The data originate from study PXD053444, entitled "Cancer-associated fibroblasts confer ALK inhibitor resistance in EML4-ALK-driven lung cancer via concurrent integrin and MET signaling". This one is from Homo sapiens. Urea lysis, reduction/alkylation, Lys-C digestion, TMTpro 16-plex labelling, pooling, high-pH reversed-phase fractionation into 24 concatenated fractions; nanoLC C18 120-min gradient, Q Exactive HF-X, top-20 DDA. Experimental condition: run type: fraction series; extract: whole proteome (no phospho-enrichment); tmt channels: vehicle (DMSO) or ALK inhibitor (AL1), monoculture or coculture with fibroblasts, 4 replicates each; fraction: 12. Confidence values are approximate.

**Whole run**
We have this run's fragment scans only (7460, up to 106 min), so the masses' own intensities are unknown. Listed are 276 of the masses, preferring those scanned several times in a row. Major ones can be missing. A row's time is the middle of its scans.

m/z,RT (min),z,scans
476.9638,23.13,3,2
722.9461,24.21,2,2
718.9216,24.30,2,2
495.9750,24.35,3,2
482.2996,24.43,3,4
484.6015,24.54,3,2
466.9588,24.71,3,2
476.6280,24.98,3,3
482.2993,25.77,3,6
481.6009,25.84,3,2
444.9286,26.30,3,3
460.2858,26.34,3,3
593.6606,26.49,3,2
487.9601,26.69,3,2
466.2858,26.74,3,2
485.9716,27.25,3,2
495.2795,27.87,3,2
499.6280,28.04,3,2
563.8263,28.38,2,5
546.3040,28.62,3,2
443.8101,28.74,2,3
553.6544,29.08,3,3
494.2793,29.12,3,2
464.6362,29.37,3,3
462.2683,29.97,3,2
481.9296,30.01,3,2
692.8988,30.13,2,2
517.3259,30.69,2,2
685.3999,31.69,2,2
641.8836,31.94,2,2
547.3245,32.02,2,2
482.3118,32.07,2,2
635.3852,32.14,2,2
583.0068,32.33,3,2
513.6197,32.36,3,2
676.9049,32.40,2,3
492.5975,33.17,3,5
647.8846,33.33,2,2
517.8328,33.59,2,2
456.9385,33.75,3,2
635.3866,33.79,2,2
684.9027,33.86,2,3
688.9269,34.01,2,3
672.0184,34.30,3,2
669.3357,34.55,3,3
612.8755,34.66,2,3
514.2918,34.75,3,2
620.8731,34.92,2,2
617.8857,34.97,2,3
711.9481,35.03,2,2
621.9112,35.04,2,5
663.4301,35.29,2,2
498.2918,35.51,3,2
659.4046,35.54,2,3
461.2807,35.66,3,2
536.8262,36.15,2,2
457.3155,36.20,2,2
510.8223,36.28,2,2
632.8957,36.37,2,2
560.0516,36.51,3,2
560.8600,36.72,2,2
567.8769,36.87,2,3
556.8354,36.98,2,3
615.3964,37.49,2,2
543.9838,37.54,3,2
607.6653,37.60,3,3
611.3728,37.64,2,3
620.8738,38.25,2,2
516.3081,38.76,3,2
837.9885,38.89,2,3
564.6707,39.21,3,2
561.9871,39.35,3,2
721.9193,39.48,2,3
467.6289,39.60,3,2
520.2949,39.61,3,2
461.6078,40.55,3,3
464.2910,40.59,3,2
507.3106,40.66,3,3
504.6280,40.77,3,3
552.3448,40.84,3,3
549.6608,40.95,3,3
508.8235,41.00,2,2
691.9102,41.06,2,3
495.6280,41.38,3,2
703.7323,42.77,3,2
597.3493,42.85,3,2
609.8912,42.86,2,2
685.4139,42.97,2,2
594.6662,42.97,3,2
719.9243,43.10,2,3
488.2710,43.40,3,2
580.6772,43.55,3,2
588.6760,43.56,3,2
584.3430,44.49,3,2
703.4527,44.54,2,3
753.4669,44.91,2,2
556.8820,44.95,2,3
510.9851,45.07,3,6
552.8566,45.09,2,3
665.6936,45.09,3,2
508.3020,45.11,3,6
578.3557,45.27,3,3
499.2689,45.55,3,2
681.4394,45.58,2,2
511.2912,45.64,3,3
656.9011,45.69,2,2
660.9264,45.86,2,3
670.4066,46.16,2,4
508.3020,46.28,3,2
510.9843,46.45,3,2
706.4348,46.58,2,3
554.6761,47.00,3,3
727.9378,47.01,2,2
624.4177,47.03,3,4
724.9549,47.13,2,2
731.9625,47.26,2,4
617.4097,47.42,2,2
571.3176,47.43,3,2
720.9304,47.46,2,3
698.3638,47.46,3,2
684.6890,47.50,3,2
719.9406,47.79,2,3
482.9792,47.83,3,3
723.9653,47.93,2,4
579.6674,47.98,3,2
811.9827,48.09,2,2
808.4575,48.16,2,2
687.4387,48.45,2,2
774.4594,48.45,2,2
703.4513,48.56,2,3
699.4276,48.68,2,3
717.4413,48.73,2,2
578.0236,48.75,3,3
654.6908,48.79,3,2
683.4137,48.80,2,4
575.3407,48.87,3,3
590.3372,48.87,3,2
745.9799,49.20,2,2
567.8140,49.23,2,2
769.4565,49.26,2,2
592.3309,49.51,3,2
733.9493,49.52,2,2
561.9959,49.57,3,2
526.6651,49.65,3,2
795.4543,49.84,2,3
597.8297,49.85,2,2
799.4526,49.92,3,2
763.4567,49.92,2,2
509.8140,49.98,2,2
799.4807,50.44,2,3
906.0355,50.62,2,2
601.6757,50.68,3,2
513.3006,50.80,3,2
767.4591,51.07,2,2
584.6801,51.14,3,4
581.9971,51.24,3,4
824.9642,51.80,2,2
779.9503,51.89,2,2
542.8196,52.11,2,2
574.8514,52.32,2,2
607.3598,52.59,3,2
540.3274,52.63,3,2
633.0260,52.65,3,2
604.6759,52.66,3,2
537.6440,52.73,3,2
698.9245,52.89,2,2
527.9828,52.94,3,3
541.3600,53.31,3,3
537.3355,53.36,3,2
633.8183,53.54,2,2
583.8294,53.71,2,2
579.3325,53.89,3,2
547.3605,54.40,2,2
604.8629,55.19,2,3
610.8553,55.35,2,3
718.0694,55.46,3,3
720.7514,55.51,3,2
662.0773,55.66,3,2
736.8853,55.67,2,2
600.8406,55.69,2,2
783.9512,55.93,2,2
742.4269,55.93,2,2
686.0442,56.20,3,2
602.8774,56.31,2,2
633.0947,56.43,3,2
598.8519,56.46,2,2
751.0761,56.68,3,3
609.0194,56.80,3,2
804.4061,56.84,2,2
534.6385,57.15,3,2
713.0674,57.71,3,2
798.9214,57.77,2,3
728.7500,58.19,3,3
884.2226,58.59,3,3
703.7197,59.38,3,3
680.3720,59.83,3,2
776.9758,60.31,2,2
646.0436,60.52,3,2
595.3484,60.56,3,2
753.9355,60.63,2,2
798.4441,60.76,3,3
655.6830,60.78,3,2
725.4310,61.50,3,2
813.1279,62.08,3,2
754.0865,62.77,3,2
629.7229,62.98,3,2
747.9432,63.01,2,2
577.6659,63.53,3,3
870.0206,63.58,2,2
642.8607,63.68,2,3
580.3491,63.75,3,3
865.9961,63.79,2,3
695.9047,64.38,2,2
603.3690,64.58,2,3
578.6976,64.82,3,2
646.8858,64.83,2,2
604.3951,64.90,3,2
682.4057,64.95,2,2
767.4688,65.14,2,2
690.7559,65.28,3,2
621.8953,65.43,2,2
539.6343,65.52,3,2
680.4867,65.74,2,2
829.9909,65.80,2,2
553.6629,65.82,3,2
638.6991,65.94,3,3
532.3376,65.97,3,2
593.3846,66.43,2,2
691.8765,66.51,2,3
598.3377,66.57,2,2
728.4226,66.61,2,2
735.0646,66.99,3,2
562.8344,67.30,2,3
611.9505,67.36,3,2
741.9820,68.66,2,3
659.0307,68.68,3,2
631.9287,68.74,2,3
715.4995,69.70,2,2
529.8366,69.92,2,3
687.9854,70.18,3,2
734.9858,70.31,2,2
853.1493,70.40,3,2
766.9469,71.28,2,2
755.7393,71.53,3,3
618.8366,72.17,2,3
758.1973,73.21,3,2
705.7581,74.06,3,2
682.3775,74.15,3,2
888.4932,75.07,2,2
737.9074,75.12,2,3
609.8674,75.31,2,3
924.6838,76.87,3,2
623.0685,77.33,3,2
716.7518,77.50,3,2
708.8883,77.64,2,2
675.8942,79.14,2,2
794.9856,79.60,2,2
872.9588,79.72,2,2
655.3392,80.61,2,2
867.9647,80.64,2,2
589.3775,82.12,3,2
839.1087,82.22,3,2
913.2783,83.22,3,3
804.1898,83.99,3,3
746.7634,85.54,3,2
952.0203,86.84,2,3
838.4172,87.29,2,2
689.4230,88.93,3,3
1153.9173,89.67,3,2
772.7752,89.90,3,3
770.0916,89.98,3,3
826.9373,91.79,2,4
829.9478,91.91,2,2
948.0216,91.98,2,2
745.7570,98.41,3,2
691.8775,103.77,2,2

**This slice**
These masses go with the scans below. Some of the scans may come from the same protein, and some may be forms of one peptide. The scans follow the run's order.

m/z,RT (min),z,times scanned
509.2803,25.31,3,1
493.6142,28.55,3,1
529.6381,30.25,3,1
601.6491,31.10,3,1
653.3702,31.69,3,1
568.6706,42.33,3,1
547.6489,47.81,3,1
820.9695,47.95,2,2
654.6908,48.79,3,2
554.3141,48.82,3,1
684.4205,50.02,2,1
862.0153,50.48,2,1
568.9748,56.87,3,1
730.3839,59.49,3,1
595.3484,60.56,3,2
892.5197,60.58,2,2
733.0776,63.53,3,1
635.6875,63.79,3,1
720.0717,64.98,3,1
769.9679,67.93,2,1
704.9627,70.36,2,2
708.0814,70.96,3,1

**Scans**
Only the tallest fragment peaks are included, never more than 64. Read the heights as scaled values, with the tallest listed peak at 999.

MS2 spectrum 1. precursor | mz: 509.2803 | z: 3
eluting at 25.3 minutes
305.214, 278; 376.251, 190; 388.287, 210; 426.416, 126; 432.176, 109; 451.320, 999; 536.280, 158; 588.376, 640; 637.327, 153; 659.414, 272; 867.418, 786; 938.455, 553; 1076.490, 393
Plausible peptides:
1. [TMTpro]-AC[Carbamidomethyl]TTEAHK[TMTpro] 0.99
From: Transcription initiation factor TFIID subunit 12 (TAF12, Q16514)
Peak identities: 451.320 is y1, 867.418 is b5, 588.376 is y2, 938.455 is b6, 305.214 is tag ion, 659.414 is y3, 376.251 is b1, 536.280 is b2, 637.327 is b3

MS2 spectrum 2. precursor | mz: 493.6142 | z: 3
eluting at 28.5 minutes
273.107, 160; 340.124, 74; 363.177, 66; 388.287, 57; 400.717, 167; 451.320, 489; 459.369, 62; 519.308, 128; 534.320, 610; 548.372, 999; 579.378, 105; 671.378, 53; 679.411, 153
Plausible peptides:
1. [TMTpro]-GTAHEMPK[TMTpro] 0.99
From: Kinesin-like protein KIF3B (KIF3B, O15066)
Peak identities: 548.372 is y2, 534.320 is b3, 451.320 is y1, 400.717 is b5++, 679.411 is y3, 671.378 is b4

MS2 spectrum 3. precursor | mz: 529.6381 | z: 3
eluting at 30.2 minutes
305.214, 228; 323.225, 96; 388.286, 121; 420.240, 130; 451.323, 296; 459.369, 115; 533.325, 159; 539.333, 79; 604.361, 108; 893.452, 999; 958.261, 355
Plausible peptides:
1. [TMTpro]-DLASSDSRK[TMTpro] 0.98
From: DNA excision repair protein ERCC-5 (ERCC5, P28715)
Peak identities: 893.452 is b6, 451.323 is y1, 305.214 is tag ion, 533.325 is b2, 420.240 is b1, 604.361 is b3

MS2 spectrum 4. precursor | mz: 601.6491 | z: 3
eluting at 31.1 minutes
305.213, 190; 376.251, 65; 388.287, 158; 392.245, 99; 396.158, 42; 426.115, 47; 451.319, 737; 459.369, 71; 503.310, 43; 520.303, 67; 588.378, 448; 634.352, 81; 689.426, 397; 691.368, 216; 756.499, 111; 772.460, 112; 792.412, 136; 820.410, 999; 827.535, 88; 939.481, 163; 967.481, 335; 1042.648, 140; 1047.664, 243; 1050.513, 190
Plausible peptides:
1. [TMTpro]-SQNGEFM[Oxidation]THK[TMTpro] 0.99
From: Caldesmon (CALD1, Q05682)
Peak identities: 820.410 is b5, 451.319 is y1, 588.378 is y2, 689.426 is y3, 967.481 is b6, 691.368 is b4, 305.213 is tag ion, 1050.513 is b7-CH4SO, 939.481 is a6, 792.412 is a5, 772.460 is y4-CH4SO, 392.245 is b1, 634.352 is b3, 520.303 is b2, 396.158 is internal FM[Oxidation]T

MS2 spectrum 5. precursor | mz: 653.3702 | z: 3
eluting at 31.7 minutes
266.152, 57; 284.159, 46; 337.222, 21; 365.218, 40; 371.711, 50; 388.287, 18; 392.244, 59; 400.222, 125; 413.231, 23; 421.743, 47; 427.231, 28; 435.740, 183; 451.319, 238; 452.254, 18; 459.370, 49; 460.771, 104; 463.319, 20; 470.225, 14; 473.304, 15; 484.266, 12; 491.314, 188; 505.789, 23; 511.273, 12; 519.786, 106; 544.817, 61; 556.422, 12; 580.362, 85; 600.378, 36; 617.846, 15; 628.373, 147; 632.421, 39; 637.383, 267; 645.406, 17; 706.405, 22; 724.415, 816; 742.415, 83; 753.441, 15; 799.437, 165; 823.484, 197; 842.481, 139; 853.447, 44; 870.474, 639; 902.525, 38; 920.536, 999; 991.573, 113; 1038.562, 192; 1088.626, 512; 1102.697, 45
Plausible peptides:
1. [TMTpro]-SVHNGAPAPVSGEK[TMTpro] 0.99
From: Collagen alpha-3(VI) chain (COL6A3, P12111)
Peak identities: 920.536 is y6, 724.415 is y4, 870.474 is b6, 1088.626 is y8, 637.383 is y3, 451.319 is y1, 823.484 is y5, 1038.562 is b8, 491.314 is b2, 435.740 is b6++, 799.437 is b5, 628.373 is b3, 842.481 is a6, 400.222 is b5++, 991.573 is y7, 519.786 is b8++, 460.771 is y6++, 580.362 is y2, 742.415 is b4, 544.817 is y8++, 392.244 is b1, 266.152 is internal PAP, 371.711 is b4++, 284.159 is internal PVS, 853.447 is b6-NH3, 365.218 is internal PAPV, 902.525 is y6-H2O, 600.378 is a3, 427.231 is b6-NH3++, 706.405 is y4-H2O, 463.319 is a2, 452.254 is y6-NH3++, 473.304 is b2-H2O, 617.846 is b10++, 470.225 is internal PVSGE, 484.266 is b7++, 511.273 is b8-NH3++

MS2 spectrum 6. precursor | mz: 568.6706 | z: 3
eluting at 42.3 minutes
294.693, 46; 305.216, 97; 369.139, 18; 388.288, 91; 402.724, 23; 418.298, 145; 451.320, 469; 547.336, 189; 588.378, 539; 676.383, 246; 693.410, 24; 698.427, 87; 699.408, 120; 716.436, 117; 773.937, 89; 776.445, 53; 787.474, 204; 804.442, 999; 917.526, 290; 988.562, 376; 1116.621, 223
Plausible peptides:
1. [TMTpro]-LEEQIAQHK[TMTpro] 0.99
From: Dystonin (DST, Q03001)
Peak identities: 804.442 is b4, 588.378 is y2, 451.320 is y1, 988.562 is b6, 917.526 is b5, 676.383 is b3, 1116.621 is b7, 787.474 is y4, 547.336 is b2, 418.298 is b1, 699.408 is y3-NH3, 716.436 is y3, 305.216 is tag ion, 698.427 is y3-H2O, 776.445 is a4, 294.693 is y2++

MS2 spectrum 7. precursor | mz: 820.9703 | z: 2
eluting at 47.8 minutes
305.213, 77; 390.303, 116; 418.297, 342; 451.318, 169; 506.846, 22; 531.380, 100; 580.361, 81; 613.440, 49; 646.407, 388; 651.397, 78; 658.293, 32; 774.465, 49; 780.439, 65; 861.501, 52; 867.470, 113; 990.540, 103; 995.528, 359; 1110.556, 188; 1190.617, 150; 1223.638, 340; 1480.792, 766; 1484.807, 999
Plausible peptides:
1. [TMTpro]-ILDQSEAEK[TMTpro] 0.99
From: Major vault protein (MVP, Q14764)
Peak identities: 646.407 is b3, 995.528 is y6, 418.297 is b1, 1223.638 is y8, 1110.556 is y7, 451.318 is y1, 1190.617 is b8, 390.303 is a1, 867.470 is y5, 990.540 is b6, 531.380 is b2, 580.361 is y2, 651.397 is y3, 305.213 is tag ion, 780.439 is y4, 861.501 is b5, 774.465 is b4

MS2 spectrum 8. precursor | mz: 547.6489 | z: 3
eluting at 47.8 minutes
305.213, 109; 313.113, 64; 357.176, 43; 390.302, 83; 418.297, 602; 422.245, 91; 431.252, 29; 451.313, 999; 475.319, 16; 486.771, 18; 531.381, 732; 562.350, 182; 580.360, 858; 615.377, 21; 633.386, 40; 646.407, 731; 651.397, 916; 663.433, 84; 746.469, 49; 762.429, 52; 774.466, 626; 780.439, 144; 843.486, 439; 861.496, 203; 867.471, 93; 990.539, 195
Same neutral mass as scan 7, at another charge and at about the same time. The peaks in common include that scan's b4, b5, b6, y1, y2, y3, y4 and y5.
Plausible peptides:
1. [TMTpro]-ILDQSEAEK[TMTpro] 0.99
From: Major vault protein (MVP, Q14764)
Peak identities: 451.313 is y1, 651.397 is y3, 580.360 is y2, 531.381 is b2, 646.407 is b3, 774.466 is b4, 418.297 is b1, 843.486 is b5-H2O, 861.496 is b5, 990.539 is b6, 562.350 is y2-H2O, 780.439 is y4, 305.213 is tag ion, 867.471 is y5, 390.302 is a1, 762.429 is y4-H2O, 746.469 is a4, 357.176 is internal LDQ, 633.386 is y3-H2O

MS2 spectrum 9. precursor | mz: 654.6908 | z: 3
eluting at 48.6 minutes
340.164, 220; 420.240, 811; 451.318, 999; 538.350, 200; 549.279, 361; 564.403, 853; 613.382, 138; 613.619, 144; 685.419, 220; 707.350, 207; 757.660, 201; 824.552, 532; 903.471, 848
Plausible peptides:
1. [TMTpro]-DEGTC[Carbamidomethyl]RDFILK[TMTpro] 0.99
From: Collagen alpha-3(VI) chain (COL6A3, P12111)
Peak identities: 451.318 is y1, 564.403 is y2, 420.240 is b1, 824.552 is y4, 549.279 is b2, 707.350 is b4

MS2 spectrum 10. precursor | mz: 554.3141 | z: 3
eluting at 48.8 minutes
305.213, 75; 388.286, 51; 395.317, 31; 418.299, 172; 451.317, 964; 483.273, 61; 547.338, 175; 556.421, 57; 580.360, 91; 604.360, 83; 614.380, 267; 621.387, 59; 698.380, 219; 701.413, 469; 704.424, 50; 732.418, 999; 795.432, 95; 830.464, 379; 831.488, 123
Plausible peptides:
1. [TMTpro]-LEGQVESYK[TMTpro] 0.90
From: Protein Hook homolog 3 (HOOK3, Q86VS8)
Peak identities: 732.418 is b4, 451.317 is y1, 701.413 is y3, 830.464 is y4, 614.380 is y2, 547.338 is b2, 418.299 is b1, 831.488 is b5, 604.360 is b3, 305.213 is tag ion, 704.424 is a4

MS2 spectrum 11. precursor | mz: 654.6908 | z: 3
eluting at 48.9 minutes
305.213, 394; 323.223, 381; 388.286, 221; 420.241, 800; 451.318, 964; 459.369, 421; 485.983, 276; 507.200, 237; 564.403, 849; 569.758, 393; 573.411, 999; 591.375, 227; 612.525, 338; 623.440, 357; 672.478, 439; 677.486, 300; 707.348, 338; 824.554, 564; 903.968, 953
Same precursor as scan 9 and at about the same time. Recurring here: scan 9's b1, b4, y1, y2 and y4.
Plausible peptides:
1. [TMTpro]-DEGTC[Carbamidomethyl]RDFILK[TMTpro] 0.99
From: Collagen alpha-3(VI) chain (COL6A3, P12111)
Peak identities: 451.318 is y1, 564.403 is y2, 420.241 is b1, 824.554 is y4, 305.213 is tag ion, 569.758 is b7++, 707.348 is b4, 677.486 is y3

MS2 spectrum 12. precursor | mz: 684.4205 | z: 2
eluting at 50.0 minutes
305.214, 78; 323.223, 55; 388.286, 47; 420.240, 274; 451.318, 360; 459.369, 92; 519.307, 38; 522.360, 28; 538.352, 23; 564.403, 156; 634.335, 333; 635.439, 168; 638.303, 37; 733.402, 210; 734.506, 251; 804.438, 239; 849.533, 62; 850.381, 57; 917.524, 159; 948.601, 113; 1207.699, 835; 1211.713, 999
Plausible peptides:
1. [TMTpro]-DVDVALK[TMTpro] 0.99
From: Talin-2 (TLN2, Q9Y4G6)
Peak identities: 451.318 is y1, 634.335 is b3, 420.240 is b1, 734.506 is y4, 804.438 is b5, 733.402 is b4, 635.439 is y3, 917.524 is b6, 564.403 is y2, 948.601 is y6, 305.214 is tag ion, 849.533 is y5, 519.307 is b2

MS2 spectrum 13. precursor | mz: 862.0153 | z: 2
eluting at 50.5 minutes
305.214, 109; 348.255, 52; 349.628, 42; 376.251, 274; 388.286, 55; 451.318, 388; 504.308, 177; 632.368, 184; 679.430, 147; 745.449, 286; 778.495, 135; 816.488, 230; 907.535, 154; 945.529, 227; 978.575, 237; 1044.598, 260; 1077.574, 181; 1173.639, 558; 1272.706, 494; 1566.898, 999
Plausible peptides:
1. [TMTpro]-AQQLAEVEVK[TMTpro] 0.99
From: Major vault protein (MVP, Q14764)
Peak identities: 1173.639 is b8, 1272.706 is b9, 451.318 is y1, 745.449 is b4, 376.251 is b1, 1044.598 is b7, 978.575 is y6, 816.488 is b5, 945.529 is b6, 632.368 is b3, 504.308 is b2, 907.535 is y5, 679.430 is y3, 778.495 is y4, 305.214 is tag ion, 348.255 is a1

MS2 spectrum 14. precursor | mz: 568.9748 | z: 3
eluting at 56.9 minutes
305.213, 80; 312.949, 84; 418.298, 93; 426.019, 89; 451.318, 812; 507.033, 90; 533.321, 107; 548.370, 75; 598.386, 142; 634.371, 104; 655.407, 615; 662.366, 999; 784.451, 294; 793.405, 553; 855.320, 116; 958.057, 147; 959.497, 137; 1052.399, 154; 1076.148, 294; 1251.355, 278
Plausible peptides:
1. [TMTpro]-LDEMQEGFK[TMTpro] 0.99
From: PTB domain-containing engulfment adapter protein 1 (GULP1, Q9UBP9)
Peak identities: 662.366 is b3, 451.318 is y1, 655.407 is y3, 793.405 is b4, 784.451 is y4, 598.386 is y2, 533.321 is b2, 634.371 is a3, 418.298 is b1, 305.213 is tag ion

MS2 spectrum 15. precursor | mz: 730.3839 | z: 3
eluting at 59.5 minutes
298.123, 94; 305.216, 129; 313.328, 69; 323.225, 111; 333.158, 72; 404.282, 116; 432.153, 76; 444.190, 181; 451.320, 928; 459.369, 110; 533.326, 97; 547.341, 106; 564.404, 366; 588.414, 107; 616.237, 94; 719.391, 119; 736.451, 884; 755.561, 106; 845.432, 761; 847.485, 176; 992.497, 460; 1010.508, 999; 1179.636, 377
Plausible peptides:
1. [TMTpro]-VEADGSFPSMQGDLK[TMTpro] 0.99
From: Protein AHNAK2 (AHNAK2, Q8IVF2)
Peak identities: 1010.508 is b7, 451.320 is y1, 736.451 is y4, 845.432 is b6-H2O, 992.497 is b7-H2O, 1179.636 is y8, 564.404 is y2, 444.190 is internal PSMQ, 847.485 is y5-NH3, 305.216 is tag ion, 719.391 is b4, 404.282 is b1, 533.326 is b2, 616.237 is internal PSMQGD, 432.153 is internal MQGD

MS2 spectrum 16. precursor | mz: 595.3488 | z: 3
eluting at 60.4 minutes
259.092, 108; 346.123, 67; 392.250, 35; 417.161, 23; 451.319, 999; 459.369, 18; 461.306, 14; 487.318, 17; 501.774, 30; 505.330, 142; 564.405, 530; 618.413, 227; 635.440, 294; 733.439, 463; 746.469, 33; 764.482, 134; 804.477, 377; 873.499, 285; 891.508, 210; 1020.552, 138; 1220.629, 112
Plausible peptides:
1. [TMTpro]-SLLDASEEAIK[TMTpro] 0.99
From: Vinculin (VCL, P18206)
Peak identities: 451.319 is y1, 564.405 is y2, 733.439 is b4, 804.477 is b5, 635.440 is y3, 873.499 is b6-H2O, 618.413 is b3, 891.508 is b6, 505.330 is b2, 1020.552 is b7, 764.482 is y4, 1220.629 is b9, 259.092 is internal EE, 346.123 is internal SEE, 392.250 is b1, 746.469 is y4-H2O, 417.161 is internal ASEE, 487.318 is b2-H2O

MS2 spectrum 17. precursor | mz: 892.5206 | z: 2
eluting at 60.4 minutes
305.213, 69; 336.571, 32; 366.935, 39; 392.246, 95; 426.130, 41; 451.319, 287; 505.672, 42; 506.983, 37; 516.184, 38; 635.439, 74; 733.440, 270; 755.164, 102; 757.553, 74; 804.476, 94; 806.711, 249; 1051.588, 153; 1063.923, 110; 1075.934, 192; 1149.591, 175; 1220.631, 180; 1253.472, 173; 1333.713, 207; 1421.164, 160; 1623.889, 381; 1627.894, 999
Same neutral mass as scan 16, in a different charge state and at about the same time. Recurring here: that scan's b1, b4, b5, b9, y1 and y3.
Plausible peptides:
1. [TMTpro]-SLLDASEEAIK[TMTpro] 0.99
From: Vinculin (VCL, P18206)
Peak identities: 451.319 is y1, 733.440 is b4, 1333.713 is b10, 1220.631 is b9, 1149.591 is b8, 1051.588 is y7, 392.246 is b1, 804.476 is b5, 635.439 is y3, 305.213 is tag ion

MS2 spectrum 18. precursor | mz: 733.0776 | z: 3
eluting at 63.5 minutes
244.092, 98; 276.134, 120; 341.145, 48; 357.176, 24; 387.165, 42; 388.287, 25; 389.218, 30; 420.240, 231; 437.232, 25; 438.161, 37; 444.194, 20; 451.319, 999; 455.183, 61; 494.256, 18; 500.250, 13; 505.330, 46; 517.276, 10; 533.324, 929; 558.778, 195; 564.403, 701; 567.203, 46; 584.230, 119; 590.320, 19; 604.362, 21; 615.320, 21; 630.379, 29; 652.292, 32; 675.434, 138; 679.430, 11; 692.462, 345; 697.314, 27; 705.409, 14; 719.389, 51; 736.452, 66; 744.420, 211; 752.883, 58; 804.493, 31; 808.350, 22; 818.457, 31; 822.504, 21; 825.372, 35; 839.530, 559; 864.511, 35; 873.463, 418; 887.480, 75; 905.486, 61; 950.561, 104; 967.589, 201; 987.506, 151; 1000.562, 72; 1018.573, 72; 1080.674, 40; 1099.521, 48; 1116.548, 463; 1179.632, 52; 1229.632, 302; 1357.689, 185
Plausible peptides:
1. [TMTpro]-VEADVSLPSMQGDLK[TMTpro] 0.90
From: Protein AHNAK2 (AHNAK2, Q8IVF2)
Peak identities: 451.319 is y1, 533.324 is b2, 564.403 is y2, 887.480 is b6-H2O, 1000.562 is b7-H2O, 1018.573 is b7, 736.452 is y4, 905.486 is b6, 1179.632 is y8, 719.389 is b4, 505.330 is a2, 864.511 is y5, 818.457 is b5, 604.362 is b3, 444.194 is internal PSMQ, 590.320 is y8++, 679.430 is y3
Another precursor seems to contribute: [TMTpro]-DIPNENELQFQIK[TMTpro], 3+, precursor 732.74. Ions: 630.379 is b3, 692.462 is y3, 744.420 is b4, 839.530 is y4, 873.463 is b5, 967.589 is y5, 987.506 is b6, 1080.674 is y6, 1116.548 is b7, 1229.632 is b8, 1357.689 is b9

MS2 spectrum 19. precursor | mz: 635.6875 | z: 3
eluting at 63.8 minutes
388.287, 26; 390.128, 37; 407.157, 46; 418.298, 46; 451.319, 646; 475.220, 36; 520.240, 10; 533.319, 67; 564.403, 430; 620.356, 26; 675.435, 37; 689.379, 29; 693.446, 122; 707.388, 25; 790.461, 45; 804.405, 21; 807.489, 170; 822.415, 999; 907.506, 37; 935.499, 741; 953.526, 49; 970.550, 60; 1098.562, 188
Plausible peptides:
1. [TMTpro]-LDSSDIYNELK[TMTpro] 0.99
From: Tripeptidyl-peptidase 2 (TPP2, P29144)
Peak identities: 822.415 is b5, 935.499 is b6, 451.319 is y1, 564.403 is y2, 1098.562 is b7, 807.489 is y4, 693.446 is y3, 533.319 is b2, 970.550 is y5, 953.526 is y5-NH3, 407.157 is internal YNE, 418.298 is b1, 790.461 is y4-NH3, 907.506 is a6, 675.435 is y3-H2O, 689.379 is b4-H2O, 620.356 is b3, 707.388 is b4, 804.405 is b5-H2O, 520.240 is internal IYNE

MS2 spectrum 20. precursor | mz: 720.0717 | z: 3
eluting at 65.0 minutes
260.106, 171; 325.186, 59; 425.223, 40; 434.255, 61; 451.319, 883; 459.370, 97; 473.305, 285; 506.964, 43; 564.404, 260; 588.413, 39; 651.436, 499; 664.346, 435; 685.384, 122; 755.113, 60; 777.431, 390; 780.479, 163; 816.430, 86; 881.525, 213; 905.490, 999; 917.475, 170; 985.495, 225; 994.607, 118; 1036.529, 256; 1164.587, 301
Plausible peptides:
1. [TMTpro]-ETELQMQLTESLK[TMTpro] 0.99
From: FK506-binding protein 15 (FKBP15, Q5T1M5)
Peak identities: 905.490 is b5, 451.319 is y1, 651.436 is y3, 664.346 is b3, 777.431 is b4, 1164.587 is b7, 564.404 is y2, 1036.529 is b6, 881.525 is y5, 260.106 is internal QM, 780.479 is y4, 994.607 is y6, 434.255 is b1

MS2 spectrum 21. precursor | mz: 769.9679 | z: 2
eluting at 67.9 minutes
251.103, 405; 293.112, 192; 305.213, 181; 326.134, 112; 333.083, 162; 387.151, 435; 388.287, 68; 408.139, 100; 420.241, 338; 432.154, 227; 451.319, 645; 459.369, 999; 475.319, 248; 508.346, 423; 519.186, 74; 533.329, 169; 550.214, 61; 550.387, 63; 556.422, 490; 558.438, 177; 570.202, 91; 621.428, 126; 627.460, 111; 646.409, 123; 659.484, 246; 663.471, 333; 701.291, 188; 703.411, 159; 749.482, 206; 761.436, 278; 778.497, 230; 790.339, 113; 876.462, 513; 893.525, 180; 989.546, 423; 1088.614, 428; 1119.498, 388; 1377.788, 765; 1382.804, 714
Plausible peptides:
1. [TMTpro]-DIIDDLVK[TMTpro] 0.99
From: Dystonin (DST, Q03001)
Peak identities: 451.319 is y1, 876.462 is b5, 1088.614 is b7, 989.546 is b6, 420.241 is b1, 663.471 is y3, 761.436 is b4, 778.497 is y4, 305.213 is tag ion, 893.525 is y5, 533.329 is b2, 646.409 is b3, 550.387 is y2

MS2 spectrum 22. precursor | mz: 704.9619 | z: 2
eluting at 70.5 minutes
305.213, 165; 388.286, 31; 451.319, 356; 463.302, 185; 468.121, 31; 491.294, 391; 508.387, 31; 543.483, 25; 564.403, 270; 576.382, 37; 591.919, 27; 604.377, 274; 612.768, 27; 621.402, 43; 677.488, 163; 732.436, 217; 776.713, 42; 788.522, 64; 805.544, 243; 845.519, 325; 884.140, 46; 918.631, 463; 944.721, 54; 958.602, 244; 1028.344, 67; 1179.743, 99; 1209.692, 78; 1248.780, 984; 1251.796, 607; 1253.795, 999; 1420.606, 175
Plausible peptides:
1. [TMTpro]-WLAGLLK[TMTpro] 0.98
From: Lengsin (LGSN, Q5TDP6)
Peak identities: 918.631 is y6, 491.294 is b1, 451.319 is y1, 845.519 is b5, 604.377 is b2, 564.403 is y2, 958.602 is b6, 805.544 is y5, 732.436 is b4, 463.302 is a1, 305.213 is tag ion, 677.488 is y3, 788.522 is y5-NH3, 576.382 is a2

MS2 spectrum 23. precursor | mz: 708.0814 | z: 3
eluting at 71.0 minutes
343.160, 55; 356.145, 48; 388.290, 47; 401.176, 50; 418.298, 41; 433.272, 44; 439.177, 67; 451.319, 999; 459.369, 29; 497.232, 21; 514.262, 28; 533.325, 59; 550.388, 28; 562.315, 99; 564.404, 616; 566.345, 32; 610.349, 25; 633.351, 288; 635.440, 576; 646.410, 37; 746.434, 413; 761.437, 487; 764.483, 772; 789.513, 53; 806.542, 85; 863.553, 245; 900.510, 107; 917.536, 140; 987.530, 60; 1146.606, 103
Plausible peptides: unassigned

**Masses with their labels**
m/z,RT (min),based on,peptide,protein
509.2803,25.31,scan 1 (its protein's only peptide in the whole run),[TMTpro]-AC[Carbamidomethyl]TTEAHK[TMTpro],TAF12 (rests on one peptide)
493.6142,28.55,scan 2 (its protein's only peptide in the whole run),[TMTpro]-GTAHEMPK[TMTpro],KIF3B (rests on one peptide)
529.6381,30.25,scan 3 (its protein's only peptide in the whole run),[TMTpro]-DLASSDSRK[TMTpro],ERCC5 (rests on one peptide)
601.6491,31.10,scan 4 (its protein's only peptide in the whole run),[TMTpro]-SQNGEFM[Oxidation]THK[TMTpro],CALD1 (rests on one peptide)
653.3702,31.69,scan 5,[TMTpro]-SVHNGAPAPVSGEK[TMTpro],COL6A3
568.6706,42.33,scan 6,[TMTpro]-LEEQIAQHK[TMTpro],DST
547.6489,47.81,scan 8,[TMTpro]-ILDQSEAEK[TMTpro],MVP
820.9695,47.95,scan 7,[TMTpro]-ILDQSEAEK[TMTpro],MVP
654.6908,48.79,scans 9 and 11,[TMTpro]-DEGTC[Carbamidomethyl]RDFILK[TMTpro],COL6A3
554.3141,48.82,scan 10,[TMTpro]-LEGQVESYK[TMTpro],HOOK3
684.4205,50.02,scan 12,[TMTpro]-DVDVALK[TMTpro],TLN2
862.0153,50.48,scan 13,[TMTpro]-AQQLAEVEVK[TMTpro],MVP
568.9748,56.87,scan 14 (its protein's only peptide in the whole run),[TMTpro]-LDEMQEGFK[TMTpro],GULP1 (rests on one peptide)
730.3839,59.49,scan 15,[TMTpro]-VEADGSFPSMQGDLK[TMTpro],AHNAK2
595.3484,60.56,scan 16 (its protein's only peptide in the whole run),[TMTpro]-SLLDASEEAIK[TMTpro],VCL (rests on one peptide)
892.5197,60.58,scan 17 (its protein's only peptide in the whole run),[TMTpro]-SLLDASEEAIK[TMTpro],VCL (rests on one peptide)
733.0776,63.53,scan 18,[TMTpro]-VEADVSLPSMQGDLK[TMTpro],AHNAK2
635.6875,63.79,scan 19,[TMTpro]-LDSSDIYNELK[TMTpro],TPP2
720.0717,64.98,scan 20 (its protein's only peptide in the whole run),[TMTpro]-ETELQMQLTESLK[TMTpro],FKBP15 (rests on one peptide)
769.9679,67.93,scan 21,[TMTpro]-DIIDDLVK[TMTpro],DST
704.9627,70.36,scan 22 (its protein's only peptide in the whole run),[TMTpro]-WLAGLLK[TMTpro],LGSN (rests on one peptide)
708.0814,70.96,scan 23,unknown,-

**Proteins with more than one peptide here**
- Scans 5, 9 and 11: 2 peptides of Collagen alpha-3(VI) chain (COL6A3, P12111). These scans cover residues 1015-1028 and 3117-3127 of its 3177 residues.
- Scans 6 and 21: 2 peptides of Dystonin (DST, Q03001). These scans cover residues 5537-5545 and 5883-5890 of its 7570 residues.
- Scans 7, 8 and 13: 2 peptides of Major vault protein (MVP, Q14764). These scans cover residues 693-701 and 784-793 of its 893 residues.
- Scans 15 and 18: 2 peptides of Protein AHNAK2 (AHNAK2, Q8IVF2). These scans cover residues 1193-1207 and 2843-2857 of its 5795 residues.